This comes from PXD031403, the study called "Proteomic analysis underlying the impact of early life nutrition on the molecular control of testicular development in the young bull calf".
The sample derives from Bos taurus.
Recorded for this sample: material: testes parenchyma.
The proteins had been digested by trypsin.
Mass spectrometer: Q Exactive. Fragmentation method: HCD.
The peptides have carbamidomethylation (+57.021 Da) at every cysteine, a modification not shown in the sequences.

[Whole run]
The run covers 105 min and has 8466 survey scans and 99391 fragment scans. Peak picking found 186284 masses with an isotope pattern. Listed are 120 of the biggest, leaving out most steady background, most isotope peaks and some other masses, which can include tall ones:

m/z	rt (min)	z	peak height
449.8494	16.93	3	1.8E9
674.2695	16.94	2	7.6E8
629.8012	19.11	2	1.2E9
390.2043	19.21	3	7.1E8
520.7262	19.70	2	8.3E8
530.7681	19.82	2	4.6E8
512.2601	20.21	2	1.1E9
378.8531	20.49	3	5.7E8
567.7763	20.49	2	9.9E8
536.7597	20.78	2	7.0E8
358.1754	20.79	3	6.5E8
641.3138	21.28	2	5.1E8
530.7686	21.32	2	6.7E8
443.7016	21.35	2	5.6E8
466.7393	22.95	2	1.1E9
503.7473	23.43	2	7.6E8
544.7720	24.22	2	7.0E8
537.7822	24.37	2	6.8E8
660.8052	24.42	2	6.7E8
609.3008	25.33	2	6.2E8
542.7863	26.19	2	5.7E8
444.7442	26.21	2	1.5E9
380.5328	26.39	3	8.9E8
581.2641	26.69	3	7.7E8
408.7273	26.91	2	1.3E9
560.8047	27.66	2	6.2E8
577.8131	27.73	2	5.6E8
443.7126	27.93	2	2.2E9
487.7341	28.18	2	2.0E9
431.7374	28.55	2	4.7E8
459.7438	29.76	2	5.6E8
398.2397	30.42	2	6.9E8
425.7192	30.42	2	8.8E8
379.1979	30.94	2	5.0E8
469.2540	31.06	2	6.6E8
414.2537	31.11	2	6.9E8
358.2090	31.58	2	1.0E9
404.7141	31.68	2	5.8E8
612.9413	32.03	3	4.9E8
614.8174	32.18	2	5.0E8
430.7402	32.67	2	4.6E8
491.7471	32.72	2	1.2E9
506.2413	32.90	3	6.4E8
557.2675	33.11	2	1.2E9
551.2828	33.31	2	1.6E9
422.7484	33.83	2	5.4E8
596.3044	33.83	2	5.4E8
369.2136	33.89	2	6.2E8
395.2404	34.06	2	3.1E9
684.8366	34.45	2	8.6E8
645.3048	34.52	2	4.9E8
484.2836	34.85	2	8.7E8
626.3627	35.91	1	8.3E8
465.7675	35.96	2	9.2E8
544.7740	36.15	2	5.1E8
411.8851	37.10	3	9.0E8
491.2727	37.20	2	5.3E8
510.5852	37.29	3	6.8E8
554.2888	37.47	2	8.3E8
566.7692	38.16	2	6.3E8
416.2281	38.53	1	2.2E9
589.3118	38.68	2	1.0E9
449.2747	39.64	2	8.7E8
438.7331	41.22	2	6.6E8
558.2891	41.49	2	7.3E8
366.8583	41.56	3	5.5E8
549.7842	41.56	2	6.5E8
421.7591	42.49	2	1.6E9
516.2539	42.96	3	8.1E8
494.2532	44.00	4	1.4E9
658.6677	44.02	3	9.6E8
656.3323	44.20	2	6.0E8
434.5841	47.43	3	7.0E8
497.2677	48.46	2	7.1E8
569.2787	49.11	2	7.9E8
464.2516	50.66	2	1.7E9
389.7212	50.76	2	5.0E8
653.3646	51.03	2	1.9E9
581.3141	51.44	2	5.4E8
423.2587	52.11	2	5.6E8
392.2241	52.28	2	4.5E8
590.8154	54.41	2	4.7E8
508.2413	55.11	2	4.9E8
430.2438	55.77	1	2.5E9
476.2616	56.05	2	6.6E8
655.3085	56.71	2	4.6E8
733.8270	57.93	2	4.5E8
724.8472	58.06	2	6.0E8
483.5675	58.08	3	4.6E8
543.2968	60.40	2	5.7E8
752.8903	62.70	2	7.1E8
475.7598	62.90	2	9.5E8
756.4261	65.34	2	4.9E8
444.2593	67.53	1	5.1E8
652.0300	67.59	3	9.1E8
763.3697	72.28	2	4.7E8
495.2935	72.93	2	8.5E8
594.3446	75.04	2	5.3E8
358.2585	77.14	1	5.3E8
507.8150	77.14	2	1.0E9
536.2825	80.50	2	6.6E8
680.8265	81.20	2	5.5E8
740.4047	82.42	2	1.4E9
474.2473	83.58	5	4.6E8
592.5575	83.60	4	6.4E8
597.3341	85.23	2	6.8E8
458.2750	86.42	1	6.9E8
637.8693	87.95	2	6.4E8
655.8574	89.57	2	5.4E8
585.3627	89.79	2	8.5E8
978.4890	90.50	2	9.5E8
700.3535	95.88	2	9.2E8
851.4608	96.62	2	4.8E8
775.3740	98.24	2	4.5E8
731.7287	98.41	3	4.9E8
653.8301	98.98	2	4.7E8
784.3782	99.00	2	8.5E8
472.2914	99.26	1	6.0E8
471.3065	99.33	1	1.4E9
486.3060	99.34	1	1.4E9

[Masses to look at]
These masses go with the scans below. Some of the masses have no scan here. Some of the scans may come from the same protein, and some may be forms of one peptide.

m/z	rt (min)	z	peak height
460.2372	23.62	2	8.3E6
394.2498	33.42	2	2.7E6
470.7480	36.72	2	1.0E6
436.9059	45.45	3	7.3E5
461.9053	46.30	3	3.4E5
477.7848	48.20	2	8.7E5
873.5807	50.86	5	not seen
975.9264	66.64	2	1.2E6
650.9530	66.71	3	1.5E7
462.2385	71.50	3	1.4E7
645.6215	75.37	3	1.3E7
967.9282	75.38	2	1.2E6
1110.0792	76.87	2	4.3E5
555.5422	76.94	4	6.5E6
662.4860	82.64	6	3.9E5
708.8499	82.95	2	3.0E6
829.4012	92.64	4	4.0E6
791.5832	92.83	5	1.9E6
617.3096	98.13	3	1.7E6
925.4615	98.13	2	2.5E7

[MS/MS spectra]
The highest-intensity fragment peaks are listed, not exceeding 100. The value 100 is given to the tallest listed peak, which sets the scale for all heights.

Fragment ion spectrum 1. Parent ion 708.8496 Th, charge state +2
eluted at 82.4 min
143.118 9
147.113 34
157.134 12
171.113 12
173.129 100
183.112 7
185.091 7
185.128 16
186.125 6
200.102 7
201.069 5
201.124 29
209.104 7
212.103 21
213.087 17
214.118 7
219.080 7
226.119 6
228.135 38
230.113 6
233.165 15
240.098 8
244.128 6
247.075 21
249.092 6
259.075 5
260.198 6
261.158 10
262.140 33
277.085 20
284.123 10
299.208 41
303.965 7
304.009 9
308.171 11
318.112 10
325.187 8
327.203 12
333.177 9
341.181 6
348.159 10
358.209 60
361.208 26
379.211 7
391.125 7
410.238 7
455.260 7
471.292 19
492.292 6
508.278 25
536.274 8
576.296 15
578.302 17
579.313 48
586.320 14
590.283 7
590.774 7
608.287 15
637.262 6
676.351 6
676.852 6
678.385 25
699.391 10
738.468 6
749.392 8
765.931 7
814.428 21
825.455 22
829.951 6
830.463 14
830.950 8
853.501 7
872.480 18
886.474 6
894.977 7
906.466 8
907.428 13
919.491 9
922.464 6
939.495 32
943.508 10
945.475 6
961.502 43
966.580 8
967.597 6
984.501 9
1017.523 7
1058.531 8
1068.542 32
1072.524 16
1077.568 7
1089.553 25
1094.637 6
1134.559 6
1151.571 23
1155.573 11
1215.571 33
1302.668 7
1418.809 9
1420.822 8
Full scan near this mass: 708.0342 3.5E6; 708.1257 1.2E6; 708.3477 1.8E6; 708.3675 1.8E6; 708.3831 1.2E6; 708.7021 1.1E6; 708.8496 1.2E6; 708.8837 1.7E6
Sequence: no reliable match
A peptide near this m/z would explain some peaks: LGGVQFDIDLPNK [z=2] - y1 147.113, b2 171.113, b3 228.135, y2 261.158, b4 327.203, y3 358.209, b5 455.260, y4 471.292, y5 586.320, y7 814.428, y8 961.502, y9 1089.553, y12 1302.668

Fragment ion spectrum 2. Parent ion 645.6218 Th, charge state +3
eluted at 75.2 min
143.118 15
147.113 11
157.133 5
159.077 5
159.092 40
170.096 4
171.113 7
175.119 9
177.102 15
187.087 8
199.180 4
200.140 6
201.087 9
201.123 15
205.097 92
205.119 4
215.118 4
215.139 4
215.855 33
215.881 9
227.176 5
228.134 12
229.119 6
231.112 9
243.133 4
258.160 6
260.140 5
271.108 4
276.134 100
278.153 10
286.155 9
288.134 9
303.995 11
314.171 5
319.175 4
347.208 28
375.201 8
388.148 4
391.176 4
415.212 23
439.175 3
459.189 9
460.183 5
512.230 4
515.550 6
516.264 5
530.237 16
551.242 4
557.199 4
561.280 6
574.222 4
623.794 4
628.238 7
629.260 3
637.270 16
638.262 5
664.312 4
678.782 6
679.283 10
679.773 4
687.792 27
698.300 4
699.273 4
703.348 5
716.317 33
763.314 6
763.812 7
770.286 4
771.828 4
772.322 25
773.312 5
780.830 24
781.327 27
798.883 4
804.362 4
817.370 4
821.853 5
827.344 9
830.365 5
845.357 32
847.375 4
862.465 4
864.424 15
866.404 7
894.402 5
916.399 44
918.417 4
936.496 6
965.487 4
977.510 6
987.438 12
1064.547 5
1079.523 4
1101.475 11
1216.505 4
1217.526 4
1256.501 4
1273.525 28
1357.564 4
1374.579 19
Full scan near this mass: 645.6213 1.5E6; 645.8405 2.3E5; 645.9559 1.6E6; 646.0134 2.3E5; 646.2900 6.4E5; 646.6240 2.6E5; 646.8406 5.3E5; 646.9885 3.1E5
Sequence: FGAVWTGDNAAEWDHMK (0.99)
From: Neutral alpha-glucosidase AB (GANAB, F1N6Y1)
Annotated peaks:
  276.134 b3
  205.097 b2
  916.399 y7
  159.092 Imm-W
  716.317 y5
  845.357 y6
  1273.525 y11
  347.208 a4
  687.792 y12++
  781.327 y13++ 13C
  772.322 y13-NH3++
  780.830 y13++
  415.212 y3
  1374.579 y12
  530.237 y4
  637.270 y11++
  143.118 int. AV-CO
  177.102 a2
  228.134 int. GAV
  987.438 y8
  1101.475 y9
  147.113 y1
  679.283 y12-NH3++
  278.153 y2
  288.134 int. WT
  286.155 int. VW
  827.344 y6-H2O
  375.201 b4
  187.087 b2-H2O
  171.113 int. AV
  678.782 y12-H2O++
  561.280 b5
  258.160 int. VW-CO
  260.140 int. WT-CO
  821.853 y14-NH3++
  894.402 y16++
  460.183 int. WTGD
  159.077 int. TG
  830.365 y14++
  698.300 y5-H2O
  1216.505 y10
  1256.501 y11-NH3
  771.828 y13-H2O++
  512.230 y4-H2O
  388.148 int. TGDN
  551.242 y9++
  439.175 int. WDH
Probable second peptide in the scan: AELLSLTQMER [z=2] - y1 175.119, b2 201.087, b3 314.171, y5 664.312, y7 864.424, y8 977.510

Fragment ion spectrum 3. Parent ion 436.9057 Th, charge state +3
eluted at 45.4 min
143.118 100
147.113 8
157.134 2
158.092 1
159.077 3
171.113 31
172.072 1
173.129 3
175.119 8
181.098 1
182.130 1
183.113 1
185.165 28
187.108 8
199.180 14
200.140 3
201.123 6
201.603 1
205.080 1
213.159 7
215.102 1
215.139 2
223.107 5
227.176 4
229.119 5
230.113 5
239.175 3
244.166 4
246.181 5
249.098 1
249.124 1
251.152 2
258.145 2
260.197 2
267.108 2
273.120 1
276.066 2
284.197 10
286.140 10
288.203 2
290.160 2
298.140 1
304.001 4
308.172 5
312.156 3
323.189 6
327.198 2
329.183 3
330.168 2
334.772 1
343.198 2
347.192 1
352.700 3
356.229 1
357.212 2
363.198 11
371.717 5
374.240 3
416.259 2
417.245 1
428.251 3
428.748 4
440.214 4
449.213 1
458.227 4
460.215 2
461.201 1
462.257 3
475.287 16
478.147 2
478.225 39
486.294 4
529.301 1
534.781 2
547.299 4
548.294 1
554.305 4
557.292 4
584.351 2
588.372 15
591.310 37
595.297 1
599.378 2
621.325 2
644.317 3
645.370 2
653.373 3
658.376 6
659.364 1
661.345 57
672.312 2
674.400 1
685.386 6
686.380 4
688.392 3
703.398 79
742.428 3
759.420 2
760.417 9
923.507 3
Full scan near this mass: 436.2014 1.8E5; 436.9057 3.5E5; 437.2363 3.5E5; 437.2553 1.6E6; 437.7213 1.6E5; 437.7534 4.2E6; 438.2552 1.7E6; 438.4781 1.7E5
Sequence: TGNLGNVVHIER (0.90)
From: Ribosomal protein eL22-like (RPL22L1, A4FUH0)
Annotated peaks:
  175.119 y1
  554.305 y4
  653.373 y5
  923.507 y8
  462.257 y8++
  159.077 b2
  273.120 b3
  417.245 y3
  158.092 y1-NH3

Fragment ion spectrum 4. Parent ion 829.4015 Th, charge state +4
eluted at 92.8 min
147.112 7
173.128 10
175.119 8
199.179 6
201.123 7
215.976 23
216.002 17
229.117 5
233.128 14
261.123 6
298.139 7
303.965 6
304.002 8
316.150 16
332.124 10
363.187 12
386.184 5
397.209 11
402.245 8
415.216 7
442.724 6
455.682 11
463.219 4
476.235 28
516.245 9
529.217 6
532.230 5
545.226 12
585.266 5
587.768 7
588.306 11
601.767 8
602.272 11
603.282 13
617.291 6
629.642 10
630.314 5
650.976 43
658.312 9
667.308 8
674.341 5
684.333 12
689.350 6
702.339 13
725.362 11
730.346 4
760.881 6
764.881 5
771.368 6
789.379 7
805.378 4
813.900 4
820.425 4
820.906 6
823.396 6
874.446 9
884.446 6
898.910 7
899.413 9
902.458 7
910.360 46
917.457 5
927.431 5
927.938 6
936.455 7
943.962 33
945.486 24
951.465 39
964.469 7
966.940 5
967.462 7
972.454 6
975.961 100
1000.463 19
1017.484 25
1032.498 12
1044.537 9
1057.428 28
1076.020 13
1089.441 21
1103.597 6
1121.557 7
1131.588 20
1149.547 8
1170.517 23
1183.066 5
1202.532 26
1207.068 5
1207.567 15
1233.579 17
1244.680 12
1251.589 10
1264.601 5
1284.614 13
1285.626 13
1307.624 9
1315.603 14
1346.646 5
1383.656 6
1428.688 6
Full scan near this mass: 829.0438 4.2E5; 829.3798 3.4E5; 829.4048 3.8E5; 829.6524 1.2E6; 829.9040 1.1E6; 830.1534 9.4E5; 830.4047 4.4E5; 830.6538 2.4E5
Sequence: PYGPTSVSLDFSLPGM[Oxidation]EHVYGIPEHADNLR (0.85) / PYGPTSVSLDFSLP[Oxidation]GMEHVYGIPEHADNLR (0.15)
From: Neutral alpha-glucosidase AB (GANAB, F1N6Y1)
Annotated peaks for the first candidate:
  975.961 y17++
  650.976 y17+++
  951.465 y8
  943.962 y17-CH4SO++
  476.235 y8++
  1017.484 b10
  1233.579 b12-H2O
  316.150 int. SLD
  233.128 a2
  1076.020 y19++
  603.282 b6
  1285.626 y11 13C
  702.339 b7
  1284.614 y11
  684.333 b7-H2O
  1032.498 y18++
  363.187 y6++
  588.306 y5
  397.209 int. GIPE
  725.362 y6
  173.128 int. SL-CO
  1251.589 b12
  899.413 y15++ 13C
  516.245 b5
  402.245 y3
  175.119 y1
  1149.547 y20++
  1121.557 y10
  902.458 b9
  201.123 int. SL
  898.910 y15++
  298.139 int. SLD-H2O
  967.462 y26+++
  789.379 b8
  415.216 int. VSLD
  884.446 b9-H2O
  771.368 b8-H2O
  261.123 b2
  760.881 y13++
  927.938 y16++ 13C
  966.940 y17-H2O++
  585.266 b6-H2O
  1346.646 b13-H2O
  1207.068 y21++
  229.117 int. LD
  927.431 y16++
  463.219 int. SLDF

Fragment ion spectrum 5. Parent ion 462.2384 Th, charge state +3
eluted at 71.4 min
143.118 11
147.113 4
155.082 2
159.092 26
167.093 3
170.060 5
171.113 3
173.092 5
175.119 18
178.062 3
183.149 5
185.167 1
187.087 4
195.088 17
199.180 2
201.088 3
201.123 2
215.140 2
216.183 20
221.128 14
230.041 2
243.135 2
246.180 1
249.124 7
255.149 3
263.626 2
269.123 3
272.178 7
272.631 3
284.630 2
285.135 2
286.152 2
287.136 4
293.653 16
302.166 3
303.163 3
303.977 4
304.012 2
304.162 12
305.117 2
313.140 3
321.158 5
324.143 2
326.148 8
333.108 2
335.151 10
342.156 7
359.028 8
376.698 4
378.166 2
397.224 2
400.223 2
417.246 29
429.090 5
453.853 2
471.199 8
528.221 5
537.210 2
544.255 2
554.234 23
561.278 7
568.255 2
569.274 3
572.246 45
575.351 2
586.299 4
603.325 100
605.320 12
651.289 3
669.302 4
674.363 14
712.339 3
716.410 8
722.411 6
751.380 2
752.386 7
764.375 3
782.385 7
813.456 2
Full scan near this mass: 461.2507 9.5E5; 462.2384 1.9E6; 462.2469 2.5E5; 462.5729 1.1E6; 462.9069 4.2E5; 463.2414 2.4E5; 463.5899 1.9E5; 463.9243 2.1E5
Sequence: GHFETPIWIER (0.99)
From: Neutral alpha-glucosidase AB (GANAB, F1N6Y1)
Annotated peaks:
  603.325 y4
  572.246 b5
  417.246 y3
  159.092 Imm-W
  554.234 b5-H2O
  175.119 y1
  195.088 b2
  293.653 y4-NH3++
  304.162 y2
  335.151 b6++
  471.199 b4
  716.410 y5
  326.148 b6-H2O++
  342.156 b3
  782.385 b7
  287.136 y2-NH3
  586.299 y4-NH3
  669.302 b6
  302.166 y4++
  651.289 b6-H2O
  764.375 b7-H2O
  167.093 a2
  544.255 a5
  215.140 int. IE-CO
  286.152 y2-H2O
  813.456 y6
  378.166 int. FET
  400.223 y3-NH3
  285.135 int. HF
  243.135 int. IE
  324.143 b3-H2O
  397.224 int. PIW

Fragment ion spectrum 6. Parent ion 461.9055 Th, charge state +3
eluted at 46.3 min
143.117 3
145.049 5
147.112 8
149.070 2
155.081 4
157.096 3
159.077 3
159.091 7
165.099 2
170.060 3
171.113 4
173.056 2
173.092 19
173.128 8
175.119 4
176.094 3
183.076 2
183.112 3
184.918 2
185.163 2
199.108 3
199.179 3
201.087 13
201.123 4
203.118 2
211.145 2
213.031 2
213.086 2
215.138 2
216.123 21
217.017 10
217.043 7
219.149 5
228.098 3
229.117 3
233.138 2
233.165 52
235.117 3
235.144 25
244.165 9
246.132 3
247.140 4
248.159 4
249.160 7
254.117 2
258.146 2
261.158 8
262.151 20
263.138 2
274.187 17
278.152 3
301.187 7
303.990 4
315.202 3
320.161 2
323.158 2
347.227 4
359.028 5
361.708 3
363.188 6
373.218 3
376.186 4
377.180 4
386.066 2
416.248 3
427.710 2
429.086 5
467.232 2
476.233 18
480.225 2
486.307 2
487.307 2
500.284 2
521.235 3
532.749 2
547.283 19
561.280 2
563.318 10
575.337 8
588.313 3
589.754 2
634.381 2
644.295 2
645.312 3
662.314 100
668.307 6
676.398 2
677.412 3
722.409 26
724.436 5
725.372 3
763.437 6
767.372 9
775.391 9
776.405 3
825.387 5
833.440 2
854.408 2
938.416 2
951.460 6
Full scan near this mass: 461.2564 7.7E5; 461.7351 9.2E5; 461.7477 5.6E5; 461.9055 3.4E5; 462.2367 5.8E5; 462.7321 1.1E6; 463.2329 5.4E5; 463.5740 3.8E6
Against scan 4, this peptide measures about 1930.88 Da lighter. Recurring here: scan 4's y1, y5, y6, y6++, y8 and y8++.
Sequence: VYGIPEHADNLR (0.80)
From: Neutral alpha-glucosidase AB (GANAB, F1N6Y1), if the peptide is right
Annotated peaks:
  235.144 a2
  476.233 y8++
  951.460 y8
  363.188 y6++
  175.119 y1
  725.372 y6
  588.313 y5
  561.280 y10++
  263.138 b2
  854.408 y7
  467.232 y8-H2O++
  320.161 b3
  427.710 y7++

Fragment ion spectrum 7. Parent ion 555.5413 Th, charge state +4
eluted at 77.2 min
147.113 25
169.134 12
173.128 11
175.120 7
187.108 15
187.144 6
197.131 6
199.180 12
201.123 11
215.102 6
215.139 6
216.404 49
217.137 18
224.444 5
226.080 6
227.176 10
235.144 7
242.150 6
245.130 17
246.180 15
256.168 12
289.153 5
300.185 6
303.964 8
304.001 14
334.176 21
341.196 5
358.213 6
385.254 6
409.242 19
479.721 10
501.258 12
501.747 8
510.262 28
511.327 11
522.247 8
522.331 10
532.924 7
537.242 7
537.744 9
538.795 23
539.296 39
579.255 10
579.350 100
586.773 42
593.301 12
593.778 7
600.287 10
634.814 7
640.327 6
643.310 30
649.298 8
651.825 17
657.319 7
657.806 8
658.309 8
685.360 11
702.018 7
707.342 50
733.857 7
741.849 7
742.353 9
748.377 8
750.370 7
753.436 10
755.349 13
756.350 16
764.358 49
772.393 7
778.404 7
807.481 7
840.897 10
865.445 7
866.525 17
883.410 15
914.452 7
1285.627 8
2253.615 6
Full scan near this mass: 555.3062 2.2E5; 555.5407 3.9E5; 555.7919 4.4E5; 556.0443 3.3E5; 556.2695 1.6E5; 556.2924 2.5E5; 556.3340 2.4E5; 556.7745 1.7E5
Sequence: VDSGYRVHEELQNLGLYVK (0.99)
From: Neutral alpha-glucosidase AB (GANAB, F1N6Y1)
Annotated peaks:
  579.350 y5
  707.342 b12++
  764.358 b13++
  586.773 b10++
  643.310 b11++
  147.113 y1
  334.176 int. GLY
  409.242 y3
  246.180 y2
  187.108 a2
  755.349 b13-H2O++
  840.897 b15-NH3++
  522.331 y4
  522.247 b9++
  1285.627 b11
  914.452 b8
  215.102 b2
Probable second peptide in the scan: DHINLPGFSGENPLR [z=3] - y1 175.120, y3 385.254, b5 593.301, y6 685.360, y7 772.393

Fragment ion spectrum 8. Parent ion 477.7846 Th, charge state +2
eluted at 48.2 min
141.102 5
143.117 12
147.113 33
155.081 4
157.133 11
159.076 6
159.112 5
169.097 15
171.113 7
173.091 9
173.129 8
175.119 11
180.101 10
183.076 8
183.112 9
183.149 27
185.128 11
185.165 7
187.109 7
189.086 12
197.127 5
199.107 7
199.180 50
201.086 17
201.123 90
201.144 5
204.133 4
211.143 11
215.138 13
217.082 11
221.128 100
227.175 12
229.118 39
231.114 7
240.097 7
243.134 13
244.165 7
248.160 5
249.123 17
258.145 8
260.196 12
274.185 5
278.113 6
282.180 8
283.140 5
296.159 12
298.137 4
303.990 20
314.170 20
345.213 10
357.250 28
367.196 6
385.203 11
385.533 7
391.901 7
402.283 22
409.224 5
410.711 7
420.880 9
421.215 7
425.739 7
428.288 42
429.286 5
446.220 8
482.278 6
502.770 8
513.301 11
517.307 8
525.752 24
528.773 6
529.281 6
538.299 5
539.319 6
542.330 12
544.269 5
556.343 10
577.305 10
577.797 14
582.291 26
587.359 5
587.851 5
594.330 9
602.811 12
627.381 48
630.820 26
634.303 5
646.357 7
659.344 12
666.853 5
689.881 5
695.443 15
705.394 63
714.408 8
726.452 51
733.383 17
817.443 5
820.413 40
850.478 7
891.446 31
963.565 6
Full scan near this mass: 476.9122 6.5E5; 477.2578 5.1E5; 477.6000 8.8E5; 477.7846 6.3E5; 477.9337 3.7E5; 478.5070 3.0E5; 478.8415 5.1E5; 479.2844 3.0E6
Sequence: DLVAQAPLK (0.99)
From: Metastasis associated 1 family member 2 (MTA2, Q1RMW3)
Annotated peaks:
  201.123 a2
  726.452 y7
  627.381 y6
  428.288 y4
  229.118 b2
  147.113 y1
  357.250 y3
  260.196 y2
  556.343 y5
  282.180 int. APL
  539.319 y5-NH3

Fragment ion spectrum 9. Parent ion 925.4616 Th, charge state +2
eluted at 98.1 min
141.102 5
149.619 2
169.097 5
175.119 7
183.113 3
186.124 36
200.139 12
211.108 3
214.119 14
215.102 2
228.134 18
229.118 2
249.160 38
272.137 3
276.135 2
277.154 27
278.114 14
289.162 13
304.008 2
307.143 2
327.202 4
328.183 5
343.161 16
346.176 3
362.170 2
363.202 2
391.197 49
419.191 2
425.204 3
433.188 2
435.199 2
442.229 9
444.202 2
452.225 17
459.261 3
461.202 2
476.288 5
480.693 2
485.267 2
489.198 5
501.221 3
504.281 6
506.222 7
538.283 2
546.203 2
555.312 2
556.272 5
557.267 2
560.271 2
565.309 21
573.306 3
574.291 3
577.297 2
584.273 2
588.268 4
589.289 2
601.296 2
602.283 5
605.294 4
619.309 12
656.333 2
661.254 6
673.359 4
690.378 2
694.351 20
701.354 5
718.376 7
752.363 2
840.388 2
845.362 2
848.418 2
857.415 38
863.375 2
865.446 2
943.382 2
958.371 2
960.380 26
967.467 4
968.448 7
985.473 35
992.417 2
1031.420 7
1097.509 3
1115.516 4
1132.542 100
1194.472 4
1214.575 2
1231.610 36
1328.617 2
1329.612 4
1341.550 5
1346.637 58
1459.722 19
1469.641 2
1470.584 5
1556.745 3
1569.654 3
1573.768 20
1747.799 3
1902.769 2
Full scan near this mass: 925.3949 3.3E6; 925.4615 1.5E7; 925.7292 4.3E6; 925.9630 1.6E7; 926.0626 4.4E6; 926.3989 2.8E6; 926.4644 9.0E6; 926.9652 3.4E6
Sequence: LYNLDVFQYELYNR (0.99)
From: Neutral alpha-glucosidase AB (GANAB, F1N6Y1)
Annotated peaks:
  1132.542 y8
  1346.637 y10
  391.197 b3
  249.160 a2
  857.415 y6
  1231.610 y9
  985.473 y7
  277.154 b2
  565.309 y4
  694.351 y5
  1573.768 y12
  1459.722 y11
  228.134 int. NL
  452.225 y3
  343.161 int. NLD
  278.114 int. YN
  289.162 y2
  200.139 int. NL-CO
  619.309 b5
  442.229 int. NLDV
  718.376 b6
  506.222 int. YNLD
  968.448 y7-NH3
  175.119 y1
  504.281 b4
  602.283 b5-NH3
  476.288 a4
  701.354 b6-NH3
  967.467 y7-H2O
  1329.612 y10-NH3
  1115.516 y8-NH3
  1556.745 y12-NH3
  272.137 y2-NH3
  601.296 b5-H2O
  215.102 int. DV
  865.446 b7
  229.118 int. LD
  276.135 int. FQ
  1328.617 y10-H2O
  848.418 b7-NH3
  840.388 y6-NH3
  1214.575 y9-NH3
  363.202 a3
  690.378 a6
  435.199 y3-NH3
  362.170 int. DVF

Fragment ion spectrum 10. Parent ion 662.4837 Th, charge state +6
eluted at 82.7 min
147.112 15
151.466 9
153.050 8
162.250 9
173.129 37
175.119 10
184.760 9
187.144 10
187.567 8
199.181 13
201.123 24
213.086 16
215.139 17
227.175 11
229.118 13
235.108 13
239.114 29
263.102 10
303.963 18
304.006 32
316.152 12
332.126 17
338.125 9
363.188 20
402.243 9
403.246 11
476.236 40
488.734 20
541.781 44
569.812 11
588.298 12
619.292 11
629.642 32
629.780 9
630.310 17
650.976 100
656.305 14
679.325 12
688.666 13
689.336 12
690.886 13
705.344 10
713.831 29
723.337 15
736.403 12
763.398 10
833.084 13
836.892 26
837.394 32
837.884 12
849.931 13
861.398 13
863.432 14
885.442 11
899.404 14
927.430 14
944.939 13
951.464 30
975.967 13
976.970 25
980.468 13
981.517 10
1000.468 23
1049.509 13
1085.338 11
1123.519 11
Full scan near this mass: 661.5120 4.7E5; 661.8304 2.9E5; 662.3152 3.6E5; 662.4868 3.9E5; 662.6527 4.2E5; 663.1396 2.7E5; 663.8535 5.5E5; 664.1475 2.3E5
Relative to scan 4, this peptide measures about 655.28 Da heavier. Shared peaks include scan 4's y1, y3, y6++, y8, y8++, y16++, y17++ and y17+++.
Sequence: THSDSKPYGPTSVSLDFSLPGM[Oxidation]EHVYGIPEHADNLR (0.90)
From: Neutral alpha-glucosidase AB (GANAB, F1N6Y1)
Annotated peaks:
  650.976 y17+++
  476.236 y8++
  837.394 y7-NH3
  951.464 y8
  713.831 b14-H2O++
  239.114 b2
  836.892 b16++
  363.188 y6++
  899.404 b8-NH3
  927.430 y16++
  656.305 b6
  944.939 b18-H2O++
  975.967 y17++
  688.666 y18+++
  679.325 b13++
  316.152 int. SLD
  175.119 y1
  402.243 y3
  629.780 b12++

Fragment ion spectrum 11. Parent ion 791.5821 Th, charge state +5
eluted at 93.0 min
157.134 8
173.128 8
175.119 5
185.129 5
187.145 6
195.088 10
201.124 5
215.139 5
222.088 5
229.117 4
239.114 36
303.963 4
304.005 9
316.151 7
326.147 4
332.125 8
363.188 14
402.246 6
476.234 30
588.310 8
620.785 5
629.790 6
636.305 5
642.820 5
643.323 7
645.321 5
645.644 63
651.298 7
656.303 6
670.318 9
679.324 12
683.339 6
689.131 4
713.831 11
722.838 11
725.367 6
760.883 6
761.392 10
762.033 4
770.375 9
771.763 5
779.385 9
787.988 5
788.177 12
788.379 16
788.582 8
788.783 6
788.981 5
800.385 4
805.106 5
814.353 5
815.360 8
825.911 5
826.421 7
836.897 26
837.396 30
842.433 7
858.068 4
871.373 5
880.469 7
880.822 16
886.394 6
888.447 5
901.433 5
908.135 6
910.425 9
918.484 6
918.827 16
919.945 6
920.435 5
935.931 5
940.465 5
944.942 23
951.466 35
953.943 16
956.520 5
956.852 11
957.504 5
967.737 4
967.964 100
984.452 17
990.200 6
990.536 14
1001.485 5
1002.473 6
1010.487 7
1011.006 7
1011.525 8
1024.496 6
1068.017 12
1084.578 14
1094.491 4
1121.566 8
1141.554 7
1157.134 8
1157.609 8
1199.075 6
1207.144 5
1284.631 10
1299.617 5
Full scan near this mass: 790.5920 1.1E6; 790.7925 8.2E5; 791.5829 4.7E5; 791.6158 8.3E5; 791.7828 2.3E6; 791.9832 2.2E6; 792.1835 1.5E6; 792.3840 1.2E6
Compared with scan 10, the neutral mass is about 15.98 Da lighter. The peaks in common include that scan's b12++, b13++, b16++, y1, y3, y6++, y8 and y8++. Shifted by that mass, divided by the ion's charge: scan 10's y17++ to 967.964, y17+++ to 645.644, y18+++ to 683.339.
Sequence: THSDSKPYGPTSVSLDFSLPGMEHVYGIPEHADNLR (0.99)
From: Neutral alpha-glucosidase AB (GANAB, F1N6Y1)
Annotated peaks:
  967.964 y17++
  645.644 y17+++
  239.114 b2
  951.466 y8
  837.396 b16++ 13C
  476.234 y8++
  836.897 b16++
  944.942 b18-H2O++
  788.379 p-NH3^5 13C
  953.943 b18++
  363.188 y6++
  788.177 p-NH3^5
  679.324 b13++
  1068.017 y19++
  722.838 b14++
  713.831 b14-H2O++
  1284.631 y11
  779.385 b15++
  670.318 b13-H2O++
  770.375 b15-H2O++
  910.425 b17++
  588.310 y5
  788.582 p-NH3^5 13C2
  173.128 int. SL-CO
  1121.566 y10
  1010.487 b19++
  643.323 y11++ 13C
  1141.554 y20++
  316.151 int. SLD
  725.367 y6
  629.790 b12++
  1199.075 y21++
  1024.496 y18++
  656.303 b6
  683.339 y18+++
  788.783 p-NH3^5 13C3
  402.246 y3
  760.883 y13++
  1001.485 b19-H2O++
  787.988 p-H2O^5
  201.124 int. SL
  636.305 b18+++
  620.785 b12-H2O++
  642.820 y11++
  175.119 y1
  901.433 b17-H2O++
  229.117 int. LD
  326.147 b3

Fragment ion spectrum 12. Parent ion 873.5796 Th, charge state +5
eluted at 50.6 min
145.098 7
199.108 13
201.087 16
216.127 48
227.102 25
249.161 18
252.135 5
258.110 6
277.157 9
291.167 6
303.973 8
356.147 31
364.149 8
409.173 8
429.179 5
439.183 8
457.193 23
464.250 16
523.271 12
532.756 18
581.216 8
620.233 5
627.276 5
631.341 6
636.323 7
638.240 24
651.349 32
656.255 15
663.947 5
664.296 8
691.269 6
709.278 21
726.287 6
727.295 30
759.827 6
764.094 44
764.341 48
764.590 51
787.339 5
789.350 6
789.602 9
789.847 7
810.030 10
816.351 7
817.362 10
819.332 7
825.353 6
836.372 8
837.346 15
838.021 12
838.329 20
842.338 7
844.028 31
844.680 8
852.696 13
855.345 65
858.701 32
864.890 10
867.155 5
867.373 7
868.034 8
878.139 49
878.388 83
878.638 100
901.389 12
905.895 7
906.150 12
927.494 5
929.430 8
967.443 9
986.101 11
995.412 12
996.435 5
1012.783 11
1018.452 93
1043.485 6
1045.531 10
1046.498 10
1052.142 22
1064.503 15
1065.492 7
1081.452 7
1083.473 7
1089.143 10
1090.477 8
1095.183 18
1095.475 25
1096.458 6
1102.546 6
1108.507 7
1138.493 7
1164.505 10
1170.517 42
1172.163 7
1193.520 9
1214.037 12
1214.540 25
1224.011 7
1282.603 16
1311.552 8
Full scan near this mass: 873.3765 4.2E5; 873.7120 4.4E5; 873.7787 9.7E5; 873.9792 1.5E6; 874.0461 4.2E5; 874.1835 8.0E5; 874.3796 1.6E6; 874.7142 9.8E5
Sequence: EPAEGDGAQPEETPGDDNKPDETQGKPEHDEPGAWEETFK (0.90)
From: Neutral alpha-glucosidase AB (GANAB, F1N6Y1)
Annotated peaks:
  1018.452 y27+++
  855.345 b9
  1170.517 y31+++
  356.147 int. PEE
  727.295 b8
  227.102 b2
  1214.540 y21++ 13C
  638.240 b7-H2O
  457.193 int. PEET
  1052.142 y28+++
  709.278 b8-H2O
  838.329 b9-NH3
  532.756 y9++
  656.255 b7
  837.346 b9-H2O
  1064.503 y9
  199.108 a2
  1214.037 y21++
  986.101 y26+++
  1046.498 y9-H2O
  967.443 y8
  277.157 y2-NH3
  1311.552 b13
  409.173 b4-H2O
  836.372 y14++
  581.216 b6-H2O
  1081.452 b11
  1043.485 y18++
  258.110 int. AEG
  627.276 int. PGDDNK

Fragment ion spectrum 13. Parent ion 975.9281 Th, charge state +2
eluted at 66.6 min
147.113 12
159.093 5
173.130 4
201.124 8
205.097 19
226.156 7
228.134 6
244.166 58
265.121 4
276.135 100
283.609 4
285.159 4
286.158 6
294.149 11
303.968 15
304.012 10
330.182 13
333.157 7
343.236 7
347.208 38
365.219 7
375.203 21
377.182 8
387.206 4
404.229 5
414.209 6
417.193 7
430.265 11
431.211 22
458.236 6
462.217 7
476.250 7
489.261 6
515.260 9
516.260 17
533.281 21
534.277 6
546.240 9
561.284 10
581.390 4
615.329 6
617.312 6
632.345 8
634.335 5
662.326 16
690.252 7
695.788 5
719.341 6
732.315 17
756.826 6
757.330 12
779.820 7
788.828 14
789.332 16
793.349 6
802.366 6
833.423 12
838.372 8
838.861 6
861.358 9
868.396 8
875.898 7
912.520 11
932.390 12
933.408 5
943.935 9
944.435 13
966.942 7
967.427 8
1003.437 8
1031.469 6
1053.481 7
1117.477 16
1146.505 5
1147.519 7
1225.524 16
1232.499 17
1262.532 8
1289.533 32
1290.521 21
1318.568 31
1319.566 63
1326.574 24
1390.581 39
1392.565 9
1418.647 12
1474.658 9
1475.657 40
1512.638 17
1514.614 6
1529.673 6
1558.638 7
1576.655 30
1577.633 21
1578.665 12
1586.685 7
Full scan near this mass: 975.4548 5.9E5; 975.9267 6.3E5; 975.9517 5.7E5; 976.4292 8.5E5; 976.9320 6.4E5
Compared with scan 2, the neutral mass is about 16.00 Da heavier. The peaks in common include that scan's b2, b3, b4, b5 and y1. Shifted by that mass: scan 2's y2 to 294.149, y3 to 431.211, y4 to 546.240, y5 to 732.315, y6 to 861.358.
Sequence: FGAVWTGDNAAEWDHM[Oxidation]K (0.99)
From: Neutral alpha-glucosidase AB (GANAB, F1N6Y1)
Annotated peaks:
  276.135 b3
  1390.581 y12
  347.208 a4
  1289.533 y11
  1576.655 y13
  1326.574 y12-CH4SO
  431.211 y3
  375.203 b4
  205.097 b2
  732.315 y5
  1232.499 y10
  789.332 y13++ 13C
  662.326 b6
  1117.477 y9
  1225.524 y11-CH4SO
  788.828 y13++
  944.435 p-CH4SO++ 13C
  147.113 y1
  932.390 y7
  294.149 y2
  561.284 b5
  861.358 y6
  546.240 y4
  943.935 p-CH4SO++
  1003.437 y8
  838.372 y14++
  868.396 y7-CH4SO
  967.427 p-NH3++
  1053.481 y9-CH4SO
  1558.638 y13-H2O
  779.820 y13-H2O++
  756.826 y13-CH4SO++
  228.134 int. GAV
  719.341 b7
  159.093 Imm-W
  634.335 a6
  695.788 y12++
  387.206 int. VWT
Probable second peptide in the scan: VTFQGVGDDDEDEISVPK [z=2] - b2 201.124, y2 244.166, y3 343.236, y4 430.265, b4 476.250, b6 632.345, y12 1318.568, y14 1474.658

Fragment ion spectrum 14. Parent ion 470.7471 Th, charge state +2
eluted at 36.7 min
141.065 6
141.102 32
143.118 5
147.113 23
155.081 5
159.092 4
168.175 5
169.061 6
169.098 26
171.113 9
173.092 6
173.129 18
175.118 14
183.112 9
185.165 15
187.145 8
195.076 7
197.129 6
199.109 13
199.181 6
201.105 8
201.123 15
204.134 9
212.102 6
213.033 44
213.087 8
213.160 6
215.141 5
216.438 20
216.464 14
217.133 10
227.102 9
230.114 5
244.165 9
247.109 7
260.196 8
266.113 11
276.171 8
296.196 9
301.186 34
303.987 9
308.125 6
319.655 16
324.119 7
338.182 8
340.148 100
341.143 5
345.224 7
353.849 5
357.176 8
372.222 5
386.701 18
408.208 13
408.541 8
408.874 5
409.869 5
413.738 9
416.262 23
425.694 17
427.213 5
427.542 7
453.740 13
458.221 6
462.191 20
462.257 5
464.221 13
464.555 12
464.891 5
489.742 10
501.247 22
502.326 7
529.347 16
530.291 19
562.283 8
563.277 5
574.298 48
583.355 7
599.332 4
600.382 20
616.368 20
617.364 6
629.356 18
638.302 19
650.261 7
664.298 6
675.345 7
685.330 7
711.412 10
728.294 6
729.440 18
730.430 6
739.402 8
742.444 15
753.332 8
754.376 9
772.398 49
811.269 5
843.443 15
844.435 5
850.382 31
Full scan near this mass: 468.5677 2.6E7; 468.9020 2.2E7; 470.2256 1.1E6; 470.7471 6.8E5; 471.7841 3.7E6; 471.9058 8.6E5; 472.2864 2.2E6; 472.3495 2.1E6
Sequence: unassigned

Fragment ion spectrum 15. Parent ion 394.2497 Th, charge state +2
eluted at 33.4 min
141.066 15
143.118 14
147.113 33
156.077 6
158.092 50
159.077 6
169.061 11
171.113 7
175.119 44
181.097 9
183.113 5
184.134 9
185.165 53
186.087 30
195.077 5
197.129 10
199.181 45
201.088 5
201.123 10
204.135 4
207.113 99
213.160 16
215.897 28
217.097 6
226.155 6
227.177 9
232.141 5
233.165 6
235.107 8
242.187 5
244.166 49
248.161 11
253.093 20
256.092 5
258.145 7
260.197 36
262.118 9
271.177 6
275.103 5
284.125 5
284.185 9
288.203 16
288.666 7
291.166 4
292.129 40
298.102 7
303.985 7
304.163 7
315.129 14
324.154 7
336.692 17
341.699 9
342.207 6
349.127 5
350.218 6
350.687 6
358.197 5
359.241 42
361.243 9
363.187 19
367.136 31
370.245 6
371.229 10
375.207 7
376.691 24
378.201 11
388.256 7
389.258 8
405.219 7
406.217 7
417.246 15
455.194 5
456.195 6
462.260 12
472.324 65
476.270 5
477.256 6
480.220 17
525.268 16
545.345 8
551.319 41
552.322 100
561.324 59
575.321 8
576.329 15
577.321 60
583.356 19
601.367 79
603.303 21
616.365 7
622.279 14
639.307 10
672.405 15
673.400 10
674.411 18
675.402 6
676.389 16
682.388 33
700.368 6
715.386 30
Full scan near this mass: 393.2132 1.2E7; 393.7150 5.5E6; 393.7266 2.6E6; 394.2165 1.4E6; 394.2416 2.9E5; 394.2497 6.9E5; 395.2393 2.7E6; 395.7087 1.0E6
Sequence: IIVVSEK (0.75)
From: Ribosomal protein eL22-like (RPL22L1, A4FUH0), if the peptide is right
Annotated peaks:
  561.324 y5
  199.181 a2
  147.113 y1
  363.187 y3
  674.411 y6
  462.260 y4
  227.177 b2
  258.145 y2-H2O
Probable second peptide in the scan: FNFSGSK [z=2] - b2 262.118, y3 291.166, y4 378.201, y5 525.268, y6 639.307

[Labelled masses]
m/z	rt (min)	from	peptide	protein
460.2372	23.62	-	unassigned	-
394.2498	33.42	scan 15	IIVVSEK (uncertain)	RPL22L1, if the peptide is right
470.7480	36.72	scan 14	unassigned	-
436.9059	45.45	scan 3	TGNLGNVVHIER	RPL22L1
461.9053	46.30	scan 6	VYGIPEHADNLR (uncertain)	GANAB, if the peptide is right
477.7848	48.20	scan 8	DLVAQAPLK	MTA2
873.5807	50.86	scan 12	EPAEGDGAQPEETPGDDNKPDETQGKPEHDEPGAWEETFK	GANAB
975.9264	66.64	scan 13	FGAVWTGDNAAEWDHM[Oxidation]K	GANAB
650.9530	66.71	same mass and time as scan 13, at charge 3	FGAVWTGDNAAEWDHM[Oxidation]K	GANAB
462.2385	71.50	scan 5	GHFETPIWIER	GANAB
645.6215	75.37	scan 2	FGAVWTGDNAAEWDHMK	GANAB
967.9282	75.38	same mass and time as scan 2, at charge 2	FGAVWTGDNAAEWDHMK	GANAB
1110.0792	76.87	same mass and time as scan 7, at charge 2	VDSGYRVHEELQNLGLYVK	GANAB
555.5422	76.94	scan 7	VDSGYRVHEELQNLGLYVK	GANAB
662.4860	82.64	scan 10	THSDSKPYGPTSVSLDFSLPGM[Oxidation]EHVYGIPEHADNLR	GANAB
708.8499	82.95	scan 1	unassigned	-
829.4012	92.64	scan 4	PYGPTSVSLDFSLPGM[Oxidation]EHVYGIPEHADNLR (site uncertain)	GANAB
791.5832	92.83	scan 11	THSDSKPYGPTSVSLDFSLPGMEHVYGIPEHADNLR	GANAB
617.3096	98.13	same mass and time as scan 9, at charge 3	LYNLDVFQYELYNR	GANAB
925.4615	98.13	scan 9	LYNLDVFQYELYNR	GANAB

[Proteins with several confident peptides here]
- Scans 2, 4, 5, 7, 9, 10, 11, 12 and 13: 7 peptides of Neutral alpha-glucosidase AB (GANAB, F1N6Y1). These scans cover residues 214-289, 301-314, 495-513, 633-649 and 903-913 of its 966 residues. Scan 6 may belong here too.